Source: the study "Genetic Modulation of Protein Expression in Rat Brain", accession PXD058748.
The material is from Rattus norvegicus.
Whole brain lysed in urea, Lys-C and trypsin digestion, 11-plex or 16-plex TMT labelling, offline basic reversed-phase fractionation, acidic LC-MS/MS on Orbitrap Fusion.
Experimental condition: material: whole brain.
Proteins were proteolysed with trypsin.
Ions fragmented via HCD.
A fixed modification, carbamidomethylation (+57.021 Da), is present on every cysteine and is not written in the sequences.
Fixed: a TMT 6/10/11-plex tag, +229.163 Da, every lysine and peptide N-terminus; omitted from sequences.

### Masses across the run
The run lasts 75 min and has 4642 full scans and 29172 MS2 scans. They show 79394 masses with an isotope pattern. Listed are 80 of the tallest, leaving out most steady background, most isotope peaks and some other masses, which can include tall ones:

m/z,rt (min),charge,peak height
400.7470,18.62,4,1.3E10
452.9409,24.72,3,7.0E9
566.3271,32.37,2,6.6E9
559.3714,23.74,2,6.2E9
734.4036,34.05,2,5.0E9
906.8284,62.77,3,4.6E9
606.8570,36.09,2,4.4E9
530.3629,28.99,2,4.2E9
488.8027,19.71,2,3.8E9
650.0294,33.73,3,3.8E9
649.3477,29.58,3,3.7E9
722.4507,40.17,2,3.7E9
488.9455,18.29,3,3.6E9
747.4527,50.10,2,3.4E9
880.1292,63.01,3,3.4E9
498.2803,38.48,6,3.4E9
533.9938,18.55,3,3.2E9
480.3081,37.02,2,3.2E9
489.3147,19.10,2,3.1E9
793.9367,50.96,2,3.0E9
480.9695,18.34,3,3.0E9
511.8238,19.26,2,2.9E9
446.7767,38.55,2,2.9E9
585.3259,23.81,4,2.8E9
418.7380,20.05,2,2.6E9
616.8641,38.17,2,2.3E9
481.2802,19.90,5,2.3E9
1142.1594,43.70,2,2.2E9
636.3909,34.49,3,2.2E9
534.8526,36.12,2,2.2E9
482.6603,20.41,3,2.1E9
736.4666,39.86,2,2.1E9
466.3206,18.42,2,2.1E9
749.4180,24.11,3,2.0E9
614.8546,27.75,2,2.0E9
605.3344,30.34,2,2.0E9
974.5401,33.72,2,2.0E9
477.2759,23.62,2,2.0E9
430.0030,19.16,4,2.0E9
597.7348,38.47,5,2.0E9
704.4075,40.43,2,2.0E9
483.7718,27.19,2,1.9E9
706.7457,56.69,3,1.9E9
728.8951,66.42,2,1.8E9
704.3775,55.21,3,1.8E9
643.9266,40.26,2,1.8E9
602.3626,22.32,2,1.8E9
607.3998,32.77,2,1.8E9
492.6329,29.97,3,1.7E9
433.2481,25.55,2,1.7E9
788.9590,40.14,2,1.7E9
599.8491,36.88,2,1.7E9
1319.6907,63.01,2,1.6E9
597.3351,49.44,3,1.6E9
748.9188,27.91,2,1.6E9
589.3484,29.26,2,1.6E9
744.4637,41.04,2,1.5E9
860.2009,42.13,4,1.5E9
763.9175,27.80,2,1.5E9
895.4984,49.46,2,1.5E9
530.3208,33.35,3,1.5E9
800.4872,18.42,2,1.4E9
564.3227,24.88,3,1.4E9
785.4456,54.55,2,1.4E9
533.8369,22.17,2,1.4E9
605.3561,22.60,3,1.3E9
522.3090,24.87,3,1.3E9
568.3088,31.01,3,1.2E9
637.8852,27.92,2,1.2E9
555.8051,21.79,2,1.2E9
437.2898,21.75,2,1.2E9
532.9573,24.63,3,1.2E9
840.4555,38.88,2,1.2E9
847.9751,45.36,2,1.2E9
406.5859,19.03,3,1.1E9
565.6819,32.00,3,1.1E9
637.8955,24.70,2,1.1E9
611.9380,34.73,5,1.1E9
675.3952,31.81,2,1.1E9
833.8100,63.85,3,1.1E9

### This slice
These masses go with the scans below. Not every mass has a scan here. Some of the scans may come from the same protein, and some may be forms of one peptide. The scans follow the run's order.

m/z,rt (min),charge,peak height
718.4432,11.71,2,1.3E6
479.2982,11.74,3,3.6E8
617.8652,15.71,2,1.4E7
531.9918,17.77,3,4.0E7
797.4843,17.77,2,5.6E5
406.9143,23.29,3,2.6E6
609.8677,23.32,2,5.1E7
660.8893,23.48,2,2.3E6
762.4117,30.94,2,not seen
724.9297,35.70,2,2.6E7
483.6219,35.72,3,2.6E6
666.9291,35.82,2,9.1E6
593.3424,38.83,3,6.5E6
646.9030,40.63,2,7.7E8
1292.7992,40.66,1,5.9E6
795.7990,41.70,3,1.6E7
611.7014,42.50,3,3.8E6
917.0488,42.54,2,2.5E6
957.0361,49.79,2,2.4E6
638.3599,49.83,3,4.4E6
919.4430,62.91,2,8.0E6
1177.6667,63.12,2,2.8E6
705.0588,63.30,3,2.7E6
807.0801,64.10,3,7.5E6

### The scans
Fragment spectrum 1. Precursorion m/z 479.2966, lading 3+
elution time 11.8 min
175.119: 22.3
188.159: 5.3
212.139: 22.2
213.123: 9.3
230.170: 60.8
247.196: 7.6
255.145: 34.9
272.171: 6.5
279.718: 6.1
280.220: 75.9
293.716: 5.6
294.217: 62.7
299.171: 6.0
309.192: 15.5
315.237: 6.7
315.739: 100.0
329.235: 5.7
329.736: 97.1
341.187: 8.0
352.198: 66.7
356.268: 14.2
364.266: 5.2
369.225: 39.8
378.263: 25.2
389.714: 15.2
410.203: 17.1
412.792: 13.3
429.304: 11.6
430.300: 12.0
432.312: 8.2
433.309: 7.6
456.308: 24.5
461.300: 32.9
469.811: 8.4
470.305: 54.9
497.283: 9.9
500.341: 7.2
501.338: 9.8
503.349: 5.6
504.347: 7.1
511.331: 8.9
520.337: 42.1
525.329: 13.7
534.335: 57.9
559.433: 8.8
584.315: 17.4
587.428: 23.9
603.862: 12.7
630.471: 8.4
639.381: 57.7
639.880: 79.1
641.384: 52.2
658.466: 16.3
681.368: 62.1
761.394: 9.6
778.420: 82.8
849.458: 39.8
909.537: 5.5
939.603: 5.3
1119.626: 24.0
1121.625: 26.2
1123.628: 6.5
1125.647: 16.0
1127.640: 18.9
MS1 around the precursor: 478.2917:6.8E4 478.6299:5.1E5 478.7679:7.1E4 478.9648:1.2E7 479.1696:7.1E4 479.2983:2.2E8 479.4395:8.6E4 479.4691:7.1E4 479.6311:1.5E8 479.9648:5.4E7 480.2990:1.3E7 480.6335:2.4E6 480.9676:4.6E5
Labelled peaks: 175.12 is y_1; 272.17 is y_2; 369.23 is y_3; 497.28 is y_4; 584.32 is y_5; 681.37 is y_6; 341.19 is y_6++; 778.42 is y_7; 389.71 is y_7++; 849.46 is y_8; 587.43 is b_1; 294.22 is b_1++; 658.47 is b_2; 329.74 is b_2++; 378.26 is b_3++; 939.60 is b_5; 470.31 is b_5++; 534.34 is b_6++; 255.15 is y_2-NH3; 352.20 is y_3-NH3; 761.39 is y_7-NH3; 461.30 is b_5-H2O++; 525.33 is b_6-H2O++; 559.43 is a_1; 630.47 is a_2; 410.20 is internal PPSQ; 230.17 is intact tag
Ranking:
1) KAPPSQPPR (firm, 99%)
Source protein: Contactin-1 (Cntn1, Q63198)

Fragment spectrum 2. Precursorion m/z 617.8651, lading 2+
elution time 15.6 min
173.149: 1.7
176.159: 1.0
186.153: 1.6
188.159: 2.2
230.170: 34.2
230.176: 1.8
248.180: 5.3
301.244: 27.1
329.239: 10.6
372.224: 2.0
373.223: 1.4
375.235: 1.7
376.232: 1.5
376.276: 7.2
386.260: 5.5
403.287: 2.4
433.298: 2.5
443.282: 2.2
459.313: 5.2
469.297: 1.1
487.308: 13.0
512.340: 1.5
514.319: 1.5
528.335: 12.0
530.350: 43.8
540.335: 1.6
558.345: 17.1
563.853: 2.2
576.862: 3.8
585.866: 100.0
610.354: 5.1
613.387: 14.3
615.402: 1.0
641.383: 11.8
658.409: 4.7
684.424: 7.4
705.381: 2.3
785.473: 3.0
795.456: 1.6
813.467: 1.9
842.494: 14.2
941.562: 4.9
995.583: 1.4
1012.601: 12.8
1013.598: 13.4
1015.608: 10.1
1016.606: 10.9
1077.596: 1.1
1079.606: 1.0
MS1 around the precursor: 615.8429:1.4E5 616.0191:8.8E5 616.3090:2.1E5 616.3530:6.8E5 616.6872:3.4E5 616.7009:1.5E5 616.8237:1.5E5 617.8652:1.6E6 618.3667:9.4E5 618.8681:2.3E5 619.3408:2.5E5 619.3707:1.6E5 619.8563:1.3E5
Labelled peaks: 376.28 is y_1; 433.30 is y_2; 530.35 is y_3; 329.24 is b_1; 386.26 is b_2; 487.31 is b_3; 558.35 is b_4; 705.38 is b_5; 512.34 is y_3-H2O; 613.39 is y_4-CH4SO; 684.42 is y_5-CH4SO; 785.47 is y_6-CH4SO; 842.49 is y_7-CH4SO; 469.30 is b_3-H2O; 540.34 is b_4-H2O; 641.38 is b_5-CH4SO; 795.46 is b_7-CH4SO; 301.24 is a_1; 459.31 is a_3; 585.87 is precursor-CH4SO++; 230.17 is intact tag
Ranking:
1) VGTAM(+15.99)PGK (firm, 99%)
Source protein: 1,4-alpha-glucan branching enzyme (Gbe1, A0A0G2JTB2)

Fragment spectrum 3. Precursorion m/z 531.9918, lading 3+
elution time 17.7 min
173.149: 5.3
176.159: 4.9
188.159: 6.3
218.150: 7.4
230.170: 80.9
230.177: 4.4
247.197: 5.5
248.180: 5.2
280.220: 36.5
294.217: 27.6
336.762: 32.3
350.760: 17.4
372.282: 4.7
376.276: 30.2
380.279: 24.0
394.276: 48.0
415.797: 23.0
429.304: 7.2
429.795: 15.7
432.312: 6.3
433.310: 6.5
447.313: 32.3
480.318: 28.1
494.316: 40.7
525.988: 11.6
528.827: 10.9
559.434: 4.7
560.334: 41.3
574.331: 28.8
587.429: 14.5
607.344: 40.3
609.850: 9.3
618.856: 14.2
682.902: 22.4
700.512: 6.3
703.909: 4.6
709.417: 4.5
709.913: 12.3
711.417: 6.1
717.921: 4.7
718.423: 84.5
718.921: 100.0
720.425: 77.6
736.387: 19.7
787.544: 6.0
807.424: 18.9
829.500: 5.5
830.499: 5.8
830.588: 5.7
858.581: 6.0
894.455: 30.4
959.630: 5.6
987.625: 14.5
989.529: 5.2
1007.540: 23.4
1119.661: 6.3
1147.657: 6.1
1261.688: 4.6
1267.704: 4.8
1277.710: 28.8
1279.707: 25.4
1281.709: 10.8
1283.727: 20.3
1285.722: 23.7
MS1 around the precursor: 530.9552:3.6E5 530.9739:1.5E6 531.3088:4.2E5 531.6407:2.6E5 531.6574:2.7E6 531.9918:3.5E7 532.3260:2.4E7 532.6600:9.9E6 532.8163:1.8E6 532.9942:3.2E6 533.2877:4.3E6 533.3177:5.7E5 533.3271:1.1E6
Labelled peaks: 376.28 is y_1; 447.31 is y_2; 607.34 is y_3; 736.39 is y_4; 807.42 is y_5; 894.46 is y_6; 1007.54 is y_7; 587.43 is b_1; 294.22 is b_1++; 700.51 is b_2; 350.76 is b_2++; 787.54 is b_3; 394.28 is b_3++; 858.58 is b_4; 429.80 is b_4++; 987.63 is b_5; 494.32 is b_5++; 1147.66 is b_6; 574.33 is b_6++; 609.85 is b_7++; 429.30 is y_2-H2O; 989.53 is y_7-H2O; 559.43 is a_1; 830.59 is a_4; 959.63 is a_5; 1119.66 is a_6; 525.99 is precursor-H2O+++; 230.17 is intact tag
Ranking:
1) KLSAECAK (firm, 99%)
Source protein: Insulin-degrading enzyme (Ide, P35559)

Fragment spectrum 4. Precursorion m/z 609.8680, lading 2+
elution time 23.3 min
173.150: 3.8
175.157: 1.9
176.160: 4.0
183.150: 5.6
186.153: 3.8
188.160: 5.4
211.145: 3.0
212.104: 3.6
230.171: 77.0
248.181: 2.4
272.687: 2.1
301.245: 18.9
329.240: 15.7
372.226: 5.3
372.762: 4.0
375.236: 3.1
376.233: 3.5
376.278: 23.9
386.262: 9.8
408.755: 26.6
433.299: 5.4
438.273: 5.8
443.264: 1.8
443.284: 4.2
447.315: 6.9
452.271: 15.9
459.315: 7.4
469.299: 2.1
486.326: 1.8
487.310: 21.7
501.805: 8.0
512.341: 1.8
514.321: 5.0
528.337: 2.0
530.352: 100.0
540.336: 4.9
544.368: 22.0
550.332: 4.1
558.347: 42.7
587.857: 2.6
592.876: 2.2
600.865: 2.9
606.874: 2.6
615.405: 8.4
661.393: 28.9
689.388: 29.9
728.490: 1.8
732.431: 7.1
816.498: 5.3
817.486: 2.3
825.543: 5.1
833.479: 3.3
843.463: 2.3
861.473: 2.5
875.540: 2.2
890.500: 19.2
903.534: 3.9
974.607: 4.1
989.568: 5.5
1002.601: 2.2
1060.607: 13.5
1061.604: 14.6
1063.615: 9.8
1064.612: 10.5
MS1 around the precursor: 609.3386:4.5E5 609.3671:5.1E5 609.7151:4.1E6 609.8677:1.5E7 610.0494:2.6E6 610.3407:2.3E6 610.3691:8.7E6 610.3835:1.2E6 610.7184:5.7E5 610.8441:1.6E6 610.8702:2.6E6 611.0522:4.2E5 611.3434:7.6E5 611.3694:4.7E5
Relative to scan 2, this peptide measures about 15.99 Da lighter. Recurring here: scan 2's b_1, b_2, b_3, b_4, y_1, y_2 and y_3. Shifted by that mass: that scan's b_5 to 689.39.
Labelled peaks: 376.28 is y_1; 433.30 is y_2; 530.35 is y_3; 661.39 is y_4; 732.43 is y_5; 833.48 is y_6; 890.50 is y_7; 329.24 is b_1; 386.26 is b_2; 487.31 is b_3; 558.35 is b_4; 689.39 is b_5; 843.46 is b_7; 512.34 is y_3-H2O; 469.30 is b_3-H2O; 540.34 is b_4-H2O; 301.25 is a_1; 459.32 is a_3; 600.87 is precursor-H2O++; 230.17 is intact tag
Ranking:
1) VGTAMPGK (firm, 99%)
Source protein: 1,4-alpha-glucan branching enzyme (Gbe1, A0A0G2JTB2)
Probable co-eluting peptide: NKDSVPLAPAK, charge 3, m/z 609.72; its peaks: 447.32 is y_2; 544.37 is y_3; 615.41 is y_4; 728.49 is y_5; 816.50 is b_3; 825.54 is y_6; 903.53 is b_4; 1002.60 is b_5

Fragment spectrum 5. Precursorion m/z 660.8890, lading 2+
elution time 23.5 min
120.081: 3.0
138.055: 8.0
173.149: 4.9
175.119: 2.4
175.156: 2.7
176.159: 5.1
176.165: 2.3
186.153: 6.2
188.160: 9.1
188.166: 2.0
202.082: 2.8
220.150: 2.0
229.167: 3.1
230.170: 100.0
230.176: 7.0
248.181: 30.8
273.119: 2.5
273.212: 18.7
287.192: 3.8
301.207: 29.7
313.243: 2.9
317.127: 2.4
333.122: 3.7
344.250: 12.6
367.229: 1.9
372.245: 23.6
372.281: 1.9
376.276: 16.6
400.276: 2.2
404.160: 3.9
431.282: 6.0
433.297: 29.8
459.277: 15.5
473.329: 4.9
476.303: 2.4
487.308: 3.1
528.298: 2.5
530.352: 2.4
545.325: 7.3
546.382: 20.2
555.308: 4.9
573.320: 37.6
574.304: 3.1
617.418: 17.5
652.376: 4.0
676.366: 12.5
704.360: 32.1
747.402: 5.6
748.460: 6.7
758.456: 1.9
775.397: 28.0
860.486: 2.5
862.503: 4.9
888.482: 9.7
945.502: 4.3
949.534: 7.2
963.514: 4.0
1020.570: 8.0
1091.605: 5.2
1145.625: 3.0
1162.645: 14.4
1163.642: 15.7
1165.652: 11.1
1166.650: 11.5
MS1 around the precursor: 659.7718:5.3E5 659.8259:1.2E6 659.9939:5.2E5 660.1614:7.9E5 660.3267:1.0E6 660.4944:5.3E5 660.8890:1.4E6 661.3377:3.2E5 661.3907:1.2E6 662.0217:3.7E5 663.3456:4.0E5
Labelled peaks: 376.28 is y_1; 433.30 is y_2; 546.38 is y_3; 617.42 is y_4; 748.46 is y_5; 862.50 is y_6; 949.53 is y_7; 1020.57 is y_8; 301.21 is b_1; 372.25 is b_2; 459.28 is b_3; 573.32 is b_4; 704.36 is b_5; 775.40 is b_6; 888.48 is b_7; 945.50 is b_8; 555.31 is b_4-H2O; 273.21 is a_1; 344.25 is a_2; 431.28 is a_3; 545.33 is a_4; 676.37 is a_5; 747.40 is a_6; 860.49 is a_7; 652.38 is precursor-NH3++; 202.08 is internal SN; 273.12 is internal ASN; 317.13 is internal NMA; 333.12 is internal SNM; 404.16 is internal ASNM; 230.17 is intact tag
Ranking:
1) AASNMALGK (firm, 99%)
Source protein: Serine/threonine-protein phosphatase 5 (Ppp5c, P53042)

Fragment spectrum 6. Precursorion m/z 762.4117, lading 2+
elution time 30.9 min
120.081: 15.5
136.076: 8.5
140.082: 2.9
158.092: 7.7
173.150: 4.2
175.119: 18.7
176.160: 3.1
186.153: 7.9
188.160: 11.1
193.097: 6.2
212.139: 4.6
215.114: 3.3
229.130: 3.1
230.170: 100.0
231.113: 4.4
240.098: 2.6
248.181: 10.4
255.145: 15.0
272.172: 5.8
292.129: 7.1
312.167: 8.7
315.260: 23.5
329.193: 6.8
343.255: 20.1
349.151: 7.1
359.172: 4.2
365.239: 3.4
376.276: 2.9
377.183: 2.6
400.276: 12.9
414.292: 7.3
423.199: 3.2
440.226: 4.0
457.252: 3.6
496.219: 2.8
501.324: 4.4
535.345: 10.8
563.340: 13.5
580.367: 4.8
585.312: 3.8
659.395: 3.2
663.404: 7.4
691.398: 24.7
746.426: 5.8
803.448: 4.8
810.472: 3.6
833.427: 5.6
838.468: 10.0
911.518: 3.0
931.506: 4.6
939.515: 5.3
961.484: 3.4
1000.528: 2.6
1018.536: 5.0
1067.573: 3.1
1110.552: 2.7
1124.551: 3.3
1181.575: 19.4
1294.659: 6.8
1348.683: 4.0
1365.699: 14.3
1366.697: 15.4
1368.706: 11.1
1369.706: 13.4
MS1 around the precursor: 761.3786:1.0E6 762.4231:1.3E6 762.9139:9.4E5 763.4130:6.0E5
Labelled peaks: 175.12 is y_1; 272.17 is y_2; 329.19 is y_3; 457.25 is y_4; 585.31 is y_5; 833.43 is y_7; 961.48 is y_8; 1124.55 is y_9; 1181.58 is y_10; 343.26 is b_1; 400.28 is b_2; 563.34 is b_3; 691.40 is b_4; 838.47 is b_5; 939.52 is b_6; 1067.57 is b_7; 158.09 is y_1-NH3; 255.15 is y_2-NH3; 312.17 is y_3-NH3; 440.23 is y_4-NH3; 315.26 is a_1; 535.35 is a_3; 663.40 is a_4; 810.47 is a_5; 911.52 is a_6; 292.13 is internal YQ; 349.15 is internal GYQ; 359.17 is internal QFT-H2O; 377.18 is internal QFT; 496.22 is internal GYQF; 120.08 is immonium F; 136.08 is immonium Y; 230.17 is intact tag
Ranking:
1) LGYQFTQQGPR (firm, 99%)
Source protein: Tropomodulin 3 (Tmod3, F7F0R0)
Probable co-eluting peptide: LASTGSGQSFLAR, charge 2, m/z 762.42; its peaks: 414.29 is b_2; 501.32 is b_3; 659.40 is b_5; 746.43 is b_6; 803.45 is b_7; 931.51 is b_8; 1018.54 is b_9; 1110.55 is y_11

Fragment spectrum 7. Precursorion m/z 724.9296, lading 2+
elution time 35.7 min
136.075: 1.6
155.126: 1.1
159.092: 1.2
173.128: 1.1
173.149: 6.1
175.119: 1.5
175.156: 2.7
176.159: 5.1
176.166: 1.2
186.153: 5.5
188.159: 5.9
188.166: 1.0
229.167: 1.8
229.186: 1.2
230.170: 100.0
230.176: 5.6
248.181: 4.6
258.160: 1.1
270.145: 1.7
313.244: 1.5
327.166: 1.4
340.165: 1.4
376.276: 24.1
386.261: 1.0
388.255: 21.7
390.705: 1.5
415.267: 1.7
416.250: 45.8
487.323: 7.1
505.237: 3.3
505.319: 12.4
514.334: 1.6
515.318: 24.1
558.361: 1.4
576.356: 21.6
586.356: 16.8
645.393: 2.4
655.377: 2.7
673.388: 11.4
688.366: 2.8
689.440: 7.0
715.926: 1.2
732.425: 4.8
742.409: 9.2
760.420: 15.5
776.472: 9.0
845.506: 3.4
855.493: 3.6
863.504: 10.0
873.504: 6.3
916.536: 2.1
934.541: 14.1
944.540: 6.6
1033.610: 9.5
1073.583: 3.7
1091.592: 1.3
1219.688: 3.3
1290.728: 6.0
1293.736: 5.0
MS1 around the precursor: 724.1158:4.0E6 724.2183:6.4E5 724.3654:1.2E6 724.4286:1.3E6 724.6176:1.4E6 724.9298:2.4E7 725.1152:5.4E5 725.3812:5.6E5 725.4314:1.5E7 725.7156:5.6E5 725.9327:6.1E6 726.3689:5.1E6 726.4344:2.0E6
Labelled peaks: 376.28 is y_1; 505.32 is y_2; 576.36 is y_3; 689.44 is y_4; 776.47 is y_5; 863.50 is y_6; 934.54 is y_7; 1033.61 is y_8; 416.25 is b_1; 515.32 is b_2; 586.36 is b_3; 673.39 is b_4; 760.42 is b_5; 873.50 is b_6; 944.54 is b_7; 1073.58 is b_8; 916.54 is y_7-H2O; 655.38 is b_4-H2O; 742.41 is b_5-H2O; 855.49 is b_6-H2O; 388.26 is a_1; 487.32 is a_2; 558.36 is a_3; 645.39 is a_4; 732.43 is a_5; 845.51 is a_6; 715.93 is precursor-H2O++; 159.09 is immonium W; 230.17 is intact tag
Ranking:
1) WVASSIAEK (firm, 99%)
Source protein: Exocyst complex component 1 (Exoc1, A0A8I5ZLJ5)

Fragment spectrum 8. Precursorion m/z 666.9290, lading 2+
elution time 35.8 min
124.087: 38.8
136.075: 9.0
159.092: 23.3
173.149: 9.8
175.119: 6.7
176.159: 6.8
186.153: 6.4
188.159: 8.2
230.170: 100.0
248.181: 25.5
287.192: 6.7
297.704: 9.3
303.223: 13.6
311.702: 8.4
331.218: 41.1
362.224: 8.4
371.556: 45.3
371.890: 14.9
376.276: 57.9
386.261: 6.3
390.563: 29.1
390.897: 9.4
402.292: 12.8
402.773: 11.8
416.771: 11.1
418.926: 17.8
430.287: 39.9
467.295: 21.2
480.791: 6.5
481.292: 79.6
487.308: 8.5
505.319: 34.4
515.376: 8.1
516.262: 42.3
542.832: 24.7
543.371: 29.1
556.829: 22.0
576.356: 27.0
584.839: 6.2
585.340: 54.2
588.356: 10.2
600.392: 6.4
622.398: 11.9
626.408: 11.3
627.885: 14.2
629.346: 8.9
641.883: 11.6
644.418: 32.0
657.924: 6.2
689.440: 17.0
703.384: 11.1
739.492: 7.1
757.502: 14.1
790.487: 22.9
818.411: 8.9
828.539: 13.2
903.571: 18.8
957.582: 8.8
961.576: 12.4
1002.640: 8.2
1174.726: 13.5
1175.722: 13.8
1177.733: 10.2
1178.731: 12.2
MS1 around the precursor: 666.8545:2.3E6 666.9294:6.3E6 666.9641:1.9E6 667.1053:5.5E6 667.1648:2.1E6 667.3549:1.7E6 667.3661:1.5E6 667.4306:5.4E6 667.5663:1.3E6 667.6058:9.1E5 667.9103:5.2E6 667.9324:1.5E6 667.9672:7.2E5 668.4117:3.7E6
Labelled peaks: 376.28 is y_1; 505.32 is y_2; 576.36 is y_3; 689.44 is y_4; 790.49 is y_5; 903.57 is y_6; 1002.64 is y_7; 331.22 is b_1; 430.29 is b_2; 543.37 is b_3; 644.42 is b_4; 757.50 is b_5; 828.54 is b_6; 957.58 is b_7; 487.31 is y_2-H2O; 626.41 is b_4-H2O; 739.49 is b_5-H2O; 303.22 is a_1; 402.29 is a_2; 515.38 is a_3; 657.92 is precursor-H2O++; 230.17 is intact tag
Ranking:
1) TVLTLAEK (firm, 99%)
Source protein: Janus kinase and microtubule interacting protein 3 (Jakmip3, A0A0G2K400)

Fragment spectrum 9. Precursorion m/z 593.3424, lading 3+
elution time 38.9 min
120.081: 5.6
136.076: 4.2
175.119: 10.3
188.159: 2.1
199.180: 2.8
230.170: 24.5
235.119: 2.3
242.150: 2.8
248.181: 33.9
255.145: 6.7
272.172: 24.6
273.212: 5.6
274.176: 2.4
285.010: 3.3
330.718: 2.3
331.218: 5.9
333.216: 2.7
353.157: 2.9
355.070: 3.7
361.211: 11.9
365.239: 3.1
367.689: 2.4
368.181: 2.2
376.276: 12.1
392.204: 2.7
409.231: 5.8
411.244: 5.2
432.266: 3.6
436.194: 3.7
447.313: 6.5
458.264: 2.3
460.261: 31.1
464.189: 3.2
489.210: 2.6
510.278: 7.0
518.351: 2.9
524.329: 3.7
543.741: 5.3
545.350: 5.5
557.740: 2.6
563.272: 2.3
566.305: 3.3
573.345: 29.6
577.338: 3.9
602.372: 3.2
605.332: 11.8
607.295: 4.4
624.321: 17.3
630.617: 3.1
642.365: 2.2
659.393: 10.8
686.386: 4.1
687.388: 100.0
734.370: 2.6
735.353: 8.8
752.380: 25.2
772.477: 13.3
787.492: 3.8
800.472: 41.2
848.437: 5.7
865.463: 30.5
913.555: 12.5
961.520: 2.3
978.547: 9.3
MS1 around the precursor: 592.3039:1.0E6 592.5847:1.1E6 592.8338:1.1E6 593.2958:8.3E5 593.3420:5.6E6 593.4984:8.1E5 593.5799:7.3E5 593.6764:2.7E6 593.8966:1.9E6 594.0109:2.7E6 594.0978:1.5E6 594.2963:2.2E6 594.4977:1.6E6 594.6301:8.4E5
Labelled peaks: 175.12 is y_1; 272.17 is y_2; 409.23 is y_3; 510.28 is y_4; 624.32 is y_5; 752.38 is y_6; 865.46 is y_7; 978.55 is y_8; 331.22 is b_1; 460.26 is b_2; 573.35 is b_3; 687.39 is b_4; 800.47 is b_5; 913.56 is b_6; 255.15 is y_2-NH3; 392.20 is y_3-NH3; 607.30 is y_5-NH3; 734.37 is y_6-H2O; 735.35 is y_6-NH3; 367.69 is y_6-H2O++; 368.18 is y_6-NH3++; 848.44 is y_7-NH3; 961.52 is y_8-NH3; 432.27 is a_2; 545.35 is a_3; 659.39 is a_4; 772.48 is a_5; 235.12 is internal HP; 242.15 is internal LQ; 353.16 is internal NTH; 230.17 is intact tag
Ranking:
1) TELNLLLQNTHPR (firm, 99%)
Source protein: RBR-type E3 ubiquitin transferase (Rnf31, E9PU29)

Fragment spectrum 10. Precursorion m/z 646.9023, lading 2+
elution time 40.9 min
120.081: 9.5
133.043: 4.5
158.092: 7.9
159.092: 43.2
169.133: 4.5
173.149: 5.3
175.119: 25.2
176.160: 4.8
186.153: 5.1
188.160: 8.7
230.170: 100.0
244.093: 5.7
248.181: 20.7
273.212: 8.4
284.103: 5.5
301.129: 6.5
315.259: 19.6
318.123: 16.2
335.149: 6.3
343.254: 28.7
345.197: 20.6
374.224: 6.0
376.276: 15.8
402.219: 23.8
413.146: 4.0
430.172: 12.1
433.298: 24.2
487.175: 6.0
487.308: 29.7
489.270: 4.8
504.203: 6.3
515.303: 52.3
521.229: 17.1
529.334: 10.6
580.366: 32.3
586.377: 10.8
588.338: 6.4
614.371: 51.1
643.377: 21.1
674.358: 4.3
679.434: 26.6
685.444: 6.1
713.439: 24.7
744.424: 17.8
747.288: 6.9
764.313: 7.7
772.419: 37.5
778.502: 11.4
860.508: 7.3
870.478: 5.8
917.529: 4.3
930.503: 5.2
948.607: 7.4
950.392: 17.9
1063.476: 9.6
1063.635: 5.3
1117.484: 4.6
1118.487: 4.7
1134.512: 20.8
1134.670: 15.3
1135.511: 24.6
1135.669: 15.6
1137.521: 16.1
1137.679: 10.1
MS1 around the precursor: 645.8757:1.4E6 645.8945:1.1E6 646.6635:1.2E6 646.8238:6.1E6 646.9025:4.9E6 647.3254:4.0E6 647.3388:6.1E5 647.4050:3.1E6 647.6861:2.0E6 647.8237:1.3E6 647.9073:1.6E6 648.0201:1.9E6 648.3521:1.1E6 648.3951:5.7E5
Labelled peaks: 376.28 is y_1; 433.30 is y_2; 580.37 is y_3; 679.43 is y_4; 778.50 is y_5; 948.61 is y_7; 345.20 is b_1; 402.22 is b_2; 515.30 is b_3; 614.37 is b_4; 713.44 is b_5; 860.51 is b_6; 917.53 is b_7; 374.22 is a_2; 487.31 is a_3; 586.38 is a_4; 685.44 is a_5; 120.08 is immonium F; 230.17 is intact tag
Ranking:
1) DGLVVFGK (firm, 99%)
Source protein: Secernin-1 (Scrn1, Q6AY84)
Probable co-eluting peptide: LWNEWCR, charge 2, m/z 646.82; its peaks: 175.12 is y_1; 335.15 is y_2; 521.23 is y_3; 529.33 is b_2; 643.38 is b_3; 764.31 is y_5; 772.42 is b_4; 950.39 is y_6

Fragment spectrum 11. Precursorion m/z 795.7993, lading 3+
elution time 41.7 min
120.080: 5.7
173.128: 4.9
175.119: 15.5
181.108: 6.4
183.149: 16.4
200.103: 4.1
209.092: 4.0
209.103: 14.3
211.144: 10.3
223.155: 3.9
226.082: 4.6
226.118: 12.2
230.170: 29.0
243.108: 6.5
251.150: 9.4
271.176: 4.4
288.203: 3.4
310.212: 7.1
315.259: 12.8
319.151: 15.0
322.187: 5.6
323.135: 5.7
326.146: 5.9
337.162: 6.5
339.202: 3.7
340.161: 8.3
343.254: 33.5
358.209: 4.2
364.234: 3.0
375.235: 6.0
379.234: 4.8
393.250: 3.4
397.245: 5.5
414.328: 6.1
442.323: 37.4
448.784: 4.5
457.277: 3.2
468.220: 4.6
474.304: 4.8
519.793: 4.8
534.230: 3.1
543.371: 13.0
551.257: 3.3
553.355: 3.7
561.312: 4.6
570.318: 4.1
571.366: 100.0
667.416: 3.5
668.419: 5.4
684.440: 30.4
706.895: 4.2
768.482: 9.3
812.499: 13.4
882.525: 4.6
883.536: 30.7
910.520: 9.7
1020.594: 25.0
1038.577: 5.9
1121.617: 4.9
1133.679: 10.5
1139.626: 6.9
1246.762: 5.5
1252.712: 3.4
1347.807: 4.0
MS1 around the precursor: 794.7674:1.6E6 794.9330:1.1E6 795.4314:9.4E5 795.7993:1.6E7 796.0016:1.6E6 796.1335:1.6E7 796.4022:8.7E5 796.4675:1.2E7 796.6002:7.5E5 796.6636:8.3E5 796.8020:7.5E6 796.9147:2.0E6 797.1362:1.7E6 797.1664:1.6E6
Labelled peaks: 175.12 is y_1; 288.20 is y_2; 375.24 is y_3; 474.30 is y_4; 684.44 is y_6; 812.50 is y_7; 883.54 is y_8; 1020.59 is y_9; 1133.68 is y_10; 1246.76 is y_11; 1347.81 is y_12; 343.25 is b_1; 442.32 is b_2; 571.37 is b_3; 668.42 is b_4; 910.52 is b_6; 1038.58 is b_7; 1139.63 is b_8; 1252.71 is b_9; 271.18 is y_2-NH3; 358.21 is y_3-NH3; 457.28 is y_4-NH3; 667.42 is y_6-NH3; 553.36 is b_3-H2O; 1121.62 is b_8-H2O; 315.26 is a_1; 414.33 is a_2; 543.37 is a_3; 882.53 is a_6; 181.11 is internal HA-CO; 183.15 is internal PI-CO; 200.10 is internal AQ; 209.10 is internal HA; 211.14 is internal PI; 223.16 is internal LH-CO; 226.12 is internal PQ; 243.11 is internal QN; 251.15 is internal LH; 310.21 is internal PIV; 322.19 is internal LHA; 337.16 is internal HAQ; 339.20 is internal QPI; 340.16 is internal PQN; 364.23 is internal LLH; 397.25 is internal PIVS; 468.22 is internal PQNQ; 230.17 is intact tag
Ranking:
1) LVEPQNQTLLHAQPIVSIR (firm, 99%)
Source protein: Amyloid beta precursor protein binding family B member 1 (Apbb1, P46933)

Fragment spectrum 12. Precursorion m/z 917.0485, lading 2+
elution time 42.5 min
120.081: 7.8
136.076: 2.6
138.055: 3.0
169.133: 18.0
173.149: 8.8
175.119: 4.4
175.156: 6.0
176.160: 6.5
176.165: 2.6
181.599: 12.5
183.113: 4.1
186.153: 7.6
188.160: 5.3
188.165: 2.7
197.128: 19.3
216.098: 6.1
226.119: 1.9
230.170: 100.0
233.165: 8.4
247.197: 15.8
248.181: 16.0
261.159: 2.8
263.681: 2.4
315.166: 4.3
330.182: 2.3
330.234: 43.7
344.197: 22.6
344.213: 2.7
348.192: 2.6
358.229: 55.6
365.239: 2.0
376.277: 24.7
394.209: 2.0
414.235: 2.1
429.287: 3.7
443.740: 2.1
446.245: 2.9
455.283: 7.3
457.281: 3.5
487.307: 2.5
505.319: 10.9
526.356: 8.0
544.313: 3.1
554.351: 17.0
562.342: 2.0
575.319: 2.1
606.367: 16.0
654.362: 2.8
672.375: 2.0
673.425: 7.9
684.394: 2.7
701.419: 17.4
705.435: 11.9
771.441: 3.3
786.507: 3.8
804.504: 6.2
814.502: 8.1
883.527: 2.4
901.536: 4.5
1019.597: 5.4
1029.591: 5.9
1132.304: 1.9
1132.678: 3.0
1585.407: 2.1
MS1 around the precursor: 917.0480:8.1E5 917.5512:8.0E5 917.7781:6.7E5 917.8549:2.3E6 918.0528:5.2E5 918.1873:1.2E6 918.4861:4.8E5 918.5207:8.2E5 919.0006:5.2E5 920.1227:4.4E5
Labelled peaks: 376.28 is y_1; 505.32 is y_2; 606.37 is y_3; 705.44 is y_4; 804.50 is y_5; 1019.60 is y_7; 1132.68 is y_8; 358.23 is b_1; 455.28 is b_2; 554.35 is b_3; 701.42 is b_4; 814.50 is b_5; 901.54 is b_6; 1029.59 is b_7; 487.31 is y_2-H2O; 684.39 is b_4-NH3; 883.53 is b_6-H2O; 330.23 is a_1; 526.36 is a_3; 673.43 is a_4; 786.51 is a_5; 169.13 is internal PV-CO; 197.13 is internal PV; 216.10 is internal SQ; 233.17 is internal FI-CO; 261.16 is internal FI; 315.17 is internal SQV; 330.18 is internal FIS-H2O; 344.20 is internal PVF; 348.19 is internal FIS; 414.24 is internal SQVV; 457.28 is internal PVFI; 544.31 is internal PVFIS; 672.38 is internal PVFISQ; 120.08 is immonium F; 230.17 is intact tag
Ranking:
1) QPVFISQVVTEK (firm, 99%)
Source protein: Protein transport protein Sec31A (Sec31a, Q9Z2Q1)

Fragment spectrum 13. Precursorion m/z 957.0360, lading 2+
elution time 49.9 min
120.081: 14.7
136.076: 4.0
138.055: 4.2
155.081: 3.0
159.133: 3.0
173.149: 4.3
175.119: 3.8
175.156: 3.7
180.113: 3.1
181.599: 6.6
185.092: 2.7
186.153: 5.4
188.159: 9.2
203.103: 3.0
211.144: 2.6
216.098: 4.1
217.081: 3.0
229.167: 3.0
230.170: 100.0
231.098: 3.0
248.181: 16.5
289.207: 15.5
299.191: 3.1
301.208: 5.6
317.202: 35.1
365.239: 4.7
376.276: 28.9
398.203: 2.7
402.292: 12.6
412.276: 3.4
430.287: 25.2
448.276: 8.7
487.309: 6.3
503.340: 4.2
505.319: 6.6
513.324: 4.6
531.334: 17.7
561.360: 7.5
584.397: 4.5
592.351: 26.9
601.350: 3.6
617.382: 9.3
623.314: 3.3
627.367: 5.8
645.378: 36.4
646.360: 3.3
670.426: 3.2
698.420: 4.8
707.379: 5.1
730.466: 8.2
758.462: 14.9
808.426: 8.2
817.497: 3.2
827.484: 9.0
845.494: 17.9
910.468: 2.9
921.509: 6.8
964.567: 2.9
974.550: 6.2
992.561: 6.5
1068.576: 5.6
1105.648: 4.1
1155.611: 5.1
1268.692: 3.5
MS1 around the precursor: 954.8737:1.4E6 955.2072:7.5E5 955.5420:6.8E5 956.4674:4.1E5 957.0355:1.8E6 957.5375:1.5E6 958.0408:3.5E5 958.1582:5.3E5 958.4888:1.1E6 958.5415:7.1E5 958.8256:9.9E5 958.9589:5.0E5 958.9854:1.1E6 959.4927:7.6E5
Labelled peaks: 376.28 is y_1; 505.32 is y_2; 592.35 is y_3; 707.38 is y_4; 808.43 is y_5; 921.51 is y_6; 1068.58 is y_7; 1155.61 is y_8; 1268.69 is y_9; 317.20 is b_1; 430.29 is b_2; 531.33 is b_3; 645.38 is b_4; 758.46 is b_5; 845.49 is b_6; 992.56 is b_7; 1105.65 is b_8; 487.31 is y_2-H2O; 412.28 is b_2-H2O; 513.32 is b_3-H2O; 627.37 is b_4-H2O; 827.48 is b_6-H2O; 974.55 is b_7-H2O; 289.21 is a_1; 402.29 is a_2; 503.34 is a_3; 617.38 is a_4; 730.47 is a_5; 817.50 is a_6; 964.57 is a_7; 216.10 is internal TN; 217.08 is internal TD; 120.08 is immonium F; 230.17 is intact tag
Ranking:
1) SLTNLSFLTDSEK (firm, 99%)
Source protein: Neuron navigator 1 (Nav1, D4A5I4)

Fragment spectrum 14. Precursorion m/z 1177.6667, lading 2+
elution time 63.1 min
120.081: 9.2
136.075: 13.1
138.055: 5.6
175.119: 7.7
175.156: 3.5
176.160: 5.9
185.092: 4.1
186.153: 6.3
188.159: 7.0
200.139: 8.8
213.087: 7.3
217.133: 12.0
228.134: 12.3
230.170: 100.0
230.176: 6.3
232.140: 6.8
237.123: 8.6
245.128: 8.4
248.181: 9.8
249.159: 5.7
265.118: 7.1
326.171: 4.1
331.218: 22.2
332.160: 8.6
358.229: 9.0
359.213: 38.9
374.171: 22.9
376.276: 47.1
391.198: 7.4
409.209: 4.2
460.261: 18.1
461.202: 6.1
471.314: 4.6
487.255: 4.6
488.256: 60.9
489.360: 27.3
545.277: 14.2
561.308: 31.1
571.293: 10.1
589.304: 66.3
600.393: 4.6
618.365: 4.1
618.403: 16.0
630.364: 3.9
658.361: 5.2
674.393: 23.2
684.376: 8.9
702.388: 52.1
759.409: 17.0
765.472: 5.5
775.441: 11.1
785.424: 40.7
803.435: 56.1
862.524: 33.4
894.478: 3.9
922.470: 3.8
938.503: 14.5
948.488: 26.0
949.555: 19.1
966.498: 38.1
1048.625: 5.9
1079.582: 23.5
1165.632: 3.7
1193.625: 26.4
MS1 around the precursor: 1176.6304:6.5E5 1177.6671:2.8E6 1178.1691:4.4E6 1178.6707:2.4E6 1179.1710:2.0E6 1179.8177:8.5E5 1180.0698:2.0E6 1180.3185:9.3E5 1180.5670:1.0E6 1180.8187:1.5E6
Labelled peaks: 376.28 is y_1; 489.36 is y_2; 618.40 is y_3; 765.47 is y_4; 862.52 is y_5; 949.56 is y_6; 1048.63 is y_7; 359.21 is b_1; 488.26 is b_2; 589.30 is b_3; 702.39 is b_4; 803.44 is b_5; 966.50 is b_6; 1079.58 is b_7; 1193.63 is b_8; 600.39 is y_3-H2O; 571.29 is b_3-H2O; 684.38 is b_4-H2O; 785.42 is b_5-H2O; 948.49 is b_6-H2O; 331.22 is a_1; 460.26 is a_2; 561.31 is a_3; 674.39 is a_4; 775.44 is a_5; 938.50 is a_6; 1165.63 is a_8; 185.09 is internal SP; 200.14 is internal LN-CO; 217.13 is internal PF-CO; 228.13 is internal LN; 237.12 is internal TY-CO; 245.13 is internal PF; 265.12 is internal TY; 332.16 is internal SPF; 374.17 is internal PFE; 391.20 is internal YLN; 461.20 is internal SPFE; 487.26 is internal PFEL; 120.08 is immonium F; 136.08 is immonium Y; 230.17 is intact tag
Ranking:
1) EETLTYLNIVSPFELK (firm, 99%)
Source protein: E3 ubiquitin-protein ligase RNF14 (Rnf14, A6J3G1)

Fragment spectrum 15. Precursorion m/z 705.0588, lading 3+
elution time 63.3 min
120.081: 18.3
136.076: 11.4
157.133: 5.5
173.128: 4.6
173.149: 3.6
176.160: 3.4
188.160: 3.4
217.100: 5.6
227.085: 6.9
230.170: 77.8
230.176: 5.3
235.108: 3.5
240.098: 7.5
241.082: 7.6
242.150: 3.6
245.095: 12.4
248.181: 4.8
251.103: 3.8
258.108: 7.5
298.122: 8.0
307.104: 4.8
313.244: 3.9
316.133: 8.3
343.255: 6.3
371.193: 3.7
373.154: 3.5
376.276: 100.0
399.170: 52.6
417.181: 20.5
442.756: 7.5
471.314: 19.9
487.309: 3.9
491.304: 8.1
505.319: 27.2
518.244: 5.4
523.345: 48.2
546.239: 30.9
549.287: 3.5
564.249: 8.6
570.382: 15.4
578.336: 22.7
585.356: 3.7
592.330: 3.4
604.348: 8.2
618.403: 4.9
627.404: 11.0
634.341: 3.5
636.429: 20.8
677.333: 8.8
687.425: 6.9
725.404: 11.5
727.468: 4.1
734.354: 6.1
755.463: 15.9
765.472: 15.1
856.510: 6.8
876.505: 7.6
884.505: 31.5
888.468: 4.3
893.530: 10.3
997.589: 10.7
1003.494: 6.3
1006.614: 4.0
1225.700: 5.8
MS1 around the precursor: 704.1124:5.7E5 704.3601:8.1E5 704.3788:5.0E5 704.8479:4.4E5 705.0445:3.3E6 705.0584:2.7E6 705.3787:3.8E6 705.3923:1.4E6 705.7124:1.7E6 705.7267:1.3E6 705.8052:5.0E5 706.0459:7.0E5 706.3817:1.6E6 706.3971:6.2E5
Labelled peaks: 376.28 is y_1; 491.30 is y_2; 578.34 is y_3; 725.40 is y_4; 888.47 is y_5; 1003.49 is y_6; 343.26 is b_1; 471.31 is b_2; 570.38 is b_3; 627.40 is b_4; 755.46 is b_5; 884.51 is b_6; 997.59 is b_7; 1225.70 is b_9; 727.47 is a_5; 856.51 is a_6; 371.19 is internal QEL; 120.08 is immonium F; 136.08 is immonium Y; 230.17 is intact tag
Ranking:
1) LQVGQELIDYFSDK (firm, 99%)
Source protein: Cytoplasmic linker associated protein 1 (Clasp1, F1LNQ9)

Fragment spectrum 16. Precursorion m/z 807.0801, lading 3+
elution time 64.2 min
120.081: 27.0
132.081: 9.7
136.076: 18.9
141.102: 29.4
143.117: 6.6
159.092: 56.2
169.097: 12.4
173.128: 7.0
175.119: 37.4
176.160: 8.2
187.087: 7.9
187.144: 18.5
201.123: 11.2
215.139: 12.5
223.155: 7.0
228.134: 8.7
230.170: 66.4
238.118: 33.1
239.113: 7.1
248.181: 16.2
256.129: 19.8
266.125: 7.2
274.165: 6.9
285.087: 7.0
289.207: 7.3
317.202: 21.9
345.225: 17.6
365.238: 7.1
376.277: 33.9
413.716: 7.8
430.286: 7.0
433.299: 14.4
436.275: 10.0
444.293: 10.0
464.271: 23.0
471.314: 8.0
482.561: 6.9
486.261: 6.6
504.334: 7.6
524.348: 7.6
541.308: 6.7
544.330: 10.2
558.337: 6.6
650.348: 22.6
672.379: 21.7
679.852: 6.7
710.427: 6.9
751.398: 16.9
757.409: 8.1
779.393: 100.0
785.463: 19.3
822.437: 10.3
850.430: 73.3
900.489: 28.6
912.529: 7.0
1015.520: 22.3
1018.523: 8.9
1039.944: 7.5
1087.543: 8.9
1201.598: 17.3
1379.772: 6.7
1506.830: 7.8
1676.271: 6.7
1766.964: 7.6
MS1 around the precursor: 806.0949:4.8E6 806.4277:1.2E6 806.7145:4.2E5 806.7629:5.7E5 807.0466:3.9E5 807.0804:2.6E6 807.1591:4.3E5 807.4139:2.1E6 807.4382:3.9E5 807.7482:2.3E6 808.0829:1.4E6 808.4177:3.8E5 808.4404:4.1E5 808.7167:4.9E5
Labelled peaks: 175.12 is y_1; 345.23 is y_3; 444.29 is y_4; 558.34 is y_5; 672.38 is y_6; 785.46 is y_7; 900.49 is y_8; 1015.52 is y_9; 1201.60 is y_10; 317.20 is b_1; 464.27 is b_2; 650.35 is b_3; 779.39 is b_4; 850.43 is b_5; 1018.52 is b_7; 541.31 is y_5-NH3; 1087.54 is b_8-H2O; 289.21 is a_1; 436.28 is a_2; 751.40 is a_4; 822.44 is a_5; 141.10 is internal AP-CO; 169.10 is internal AP; 173.13 is internal SL-CO; 201.12 is internal SL; 228.13 is internal IN; 238.12 is internal PAS-H2O; 256.13 is internal PAS; 120.08 is immonium F; 159.09 is immonium W; 230.17 is intact tag
Ranking:
1) SFWEAPASLWDDINNVGLR (firm, 99%)
Source protein: Dehydrogenase/reductase SDR family member 1 (Dhrs1, F7F1T8)

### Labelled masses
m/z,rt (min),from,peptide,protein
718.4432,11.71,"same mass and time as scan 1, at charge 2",KAPPSQPPR,Cntn1
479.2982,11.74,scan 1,KAPPSQPPR,Cntn1
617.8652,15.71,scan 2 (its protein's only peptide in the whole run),VGTAM(+15.99)PGK,Gbe1 (rests on one peptide)
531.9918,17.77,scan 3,KLSAECAK,Ide
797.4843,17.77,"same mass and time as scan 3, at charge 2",KLSAECAK,Ide
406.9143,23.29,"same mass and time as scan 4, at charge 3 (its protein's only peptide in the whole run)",VGTAMPGK,Gbe1 (rests on one peptide)
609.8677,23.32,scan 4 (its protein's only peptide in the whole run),VGTAMPGK,Gbe1 (rests on one peptide)
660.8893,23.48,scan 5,AASNMALGK,Ppp5c
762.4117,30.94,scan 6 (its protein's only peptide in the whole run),LGYQFTQQGPR,Tmod3 (rests on one peptide)
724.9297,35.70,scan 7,WVASSIAEK,Exoc1
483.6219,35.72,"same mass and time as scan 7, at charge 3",WVASSIAEK,Exoc1
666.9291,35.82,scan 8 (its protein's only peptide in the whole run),TVLTLAEK,Jakmip3 (rests on one peptide)
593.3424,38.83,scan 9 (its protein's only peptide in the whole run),TELNLLLQNTHPR,Rnf31 (rests on one peptide)
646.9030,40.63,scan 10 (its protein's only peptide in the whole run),DGLVVFGK,Scrn1 (rests on one peptide)
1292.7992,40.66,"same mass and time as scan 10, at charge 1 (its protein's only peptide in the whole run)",DGLVVFGK,Scrn1 (rests on one peptide)
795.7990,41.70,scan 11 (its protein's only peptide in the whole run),LVEPQNQTLLHAQPIVSIR,Apbb1 (rests on one peptide)
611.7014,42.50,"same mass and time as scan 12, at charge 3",QPVFISQVVTEK,Sec31a
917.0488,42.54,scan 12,QPVFISQVVTEK,Sec31a
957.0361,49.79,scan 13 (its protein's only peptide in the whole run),SLTNLSFLTDSEK,Nav1 (rests on one peptide)
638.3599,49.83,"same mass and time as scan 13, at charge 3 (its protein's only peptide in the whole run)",SLTNLSFLTDSEK,Nav1 (rests on one peptide)
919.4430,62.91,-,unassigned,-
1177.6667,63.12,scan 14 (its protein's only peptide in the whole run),EETLTYLNIVSPFELK,Rnf14 (rests on one peptide)
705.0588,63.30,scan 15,LQVGQELIDYFSDK,Clasp1
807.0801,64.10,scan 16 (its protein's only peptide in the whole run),SFWEAPASLWDDINNVGLR,Dhrs1 (rests on one peptide)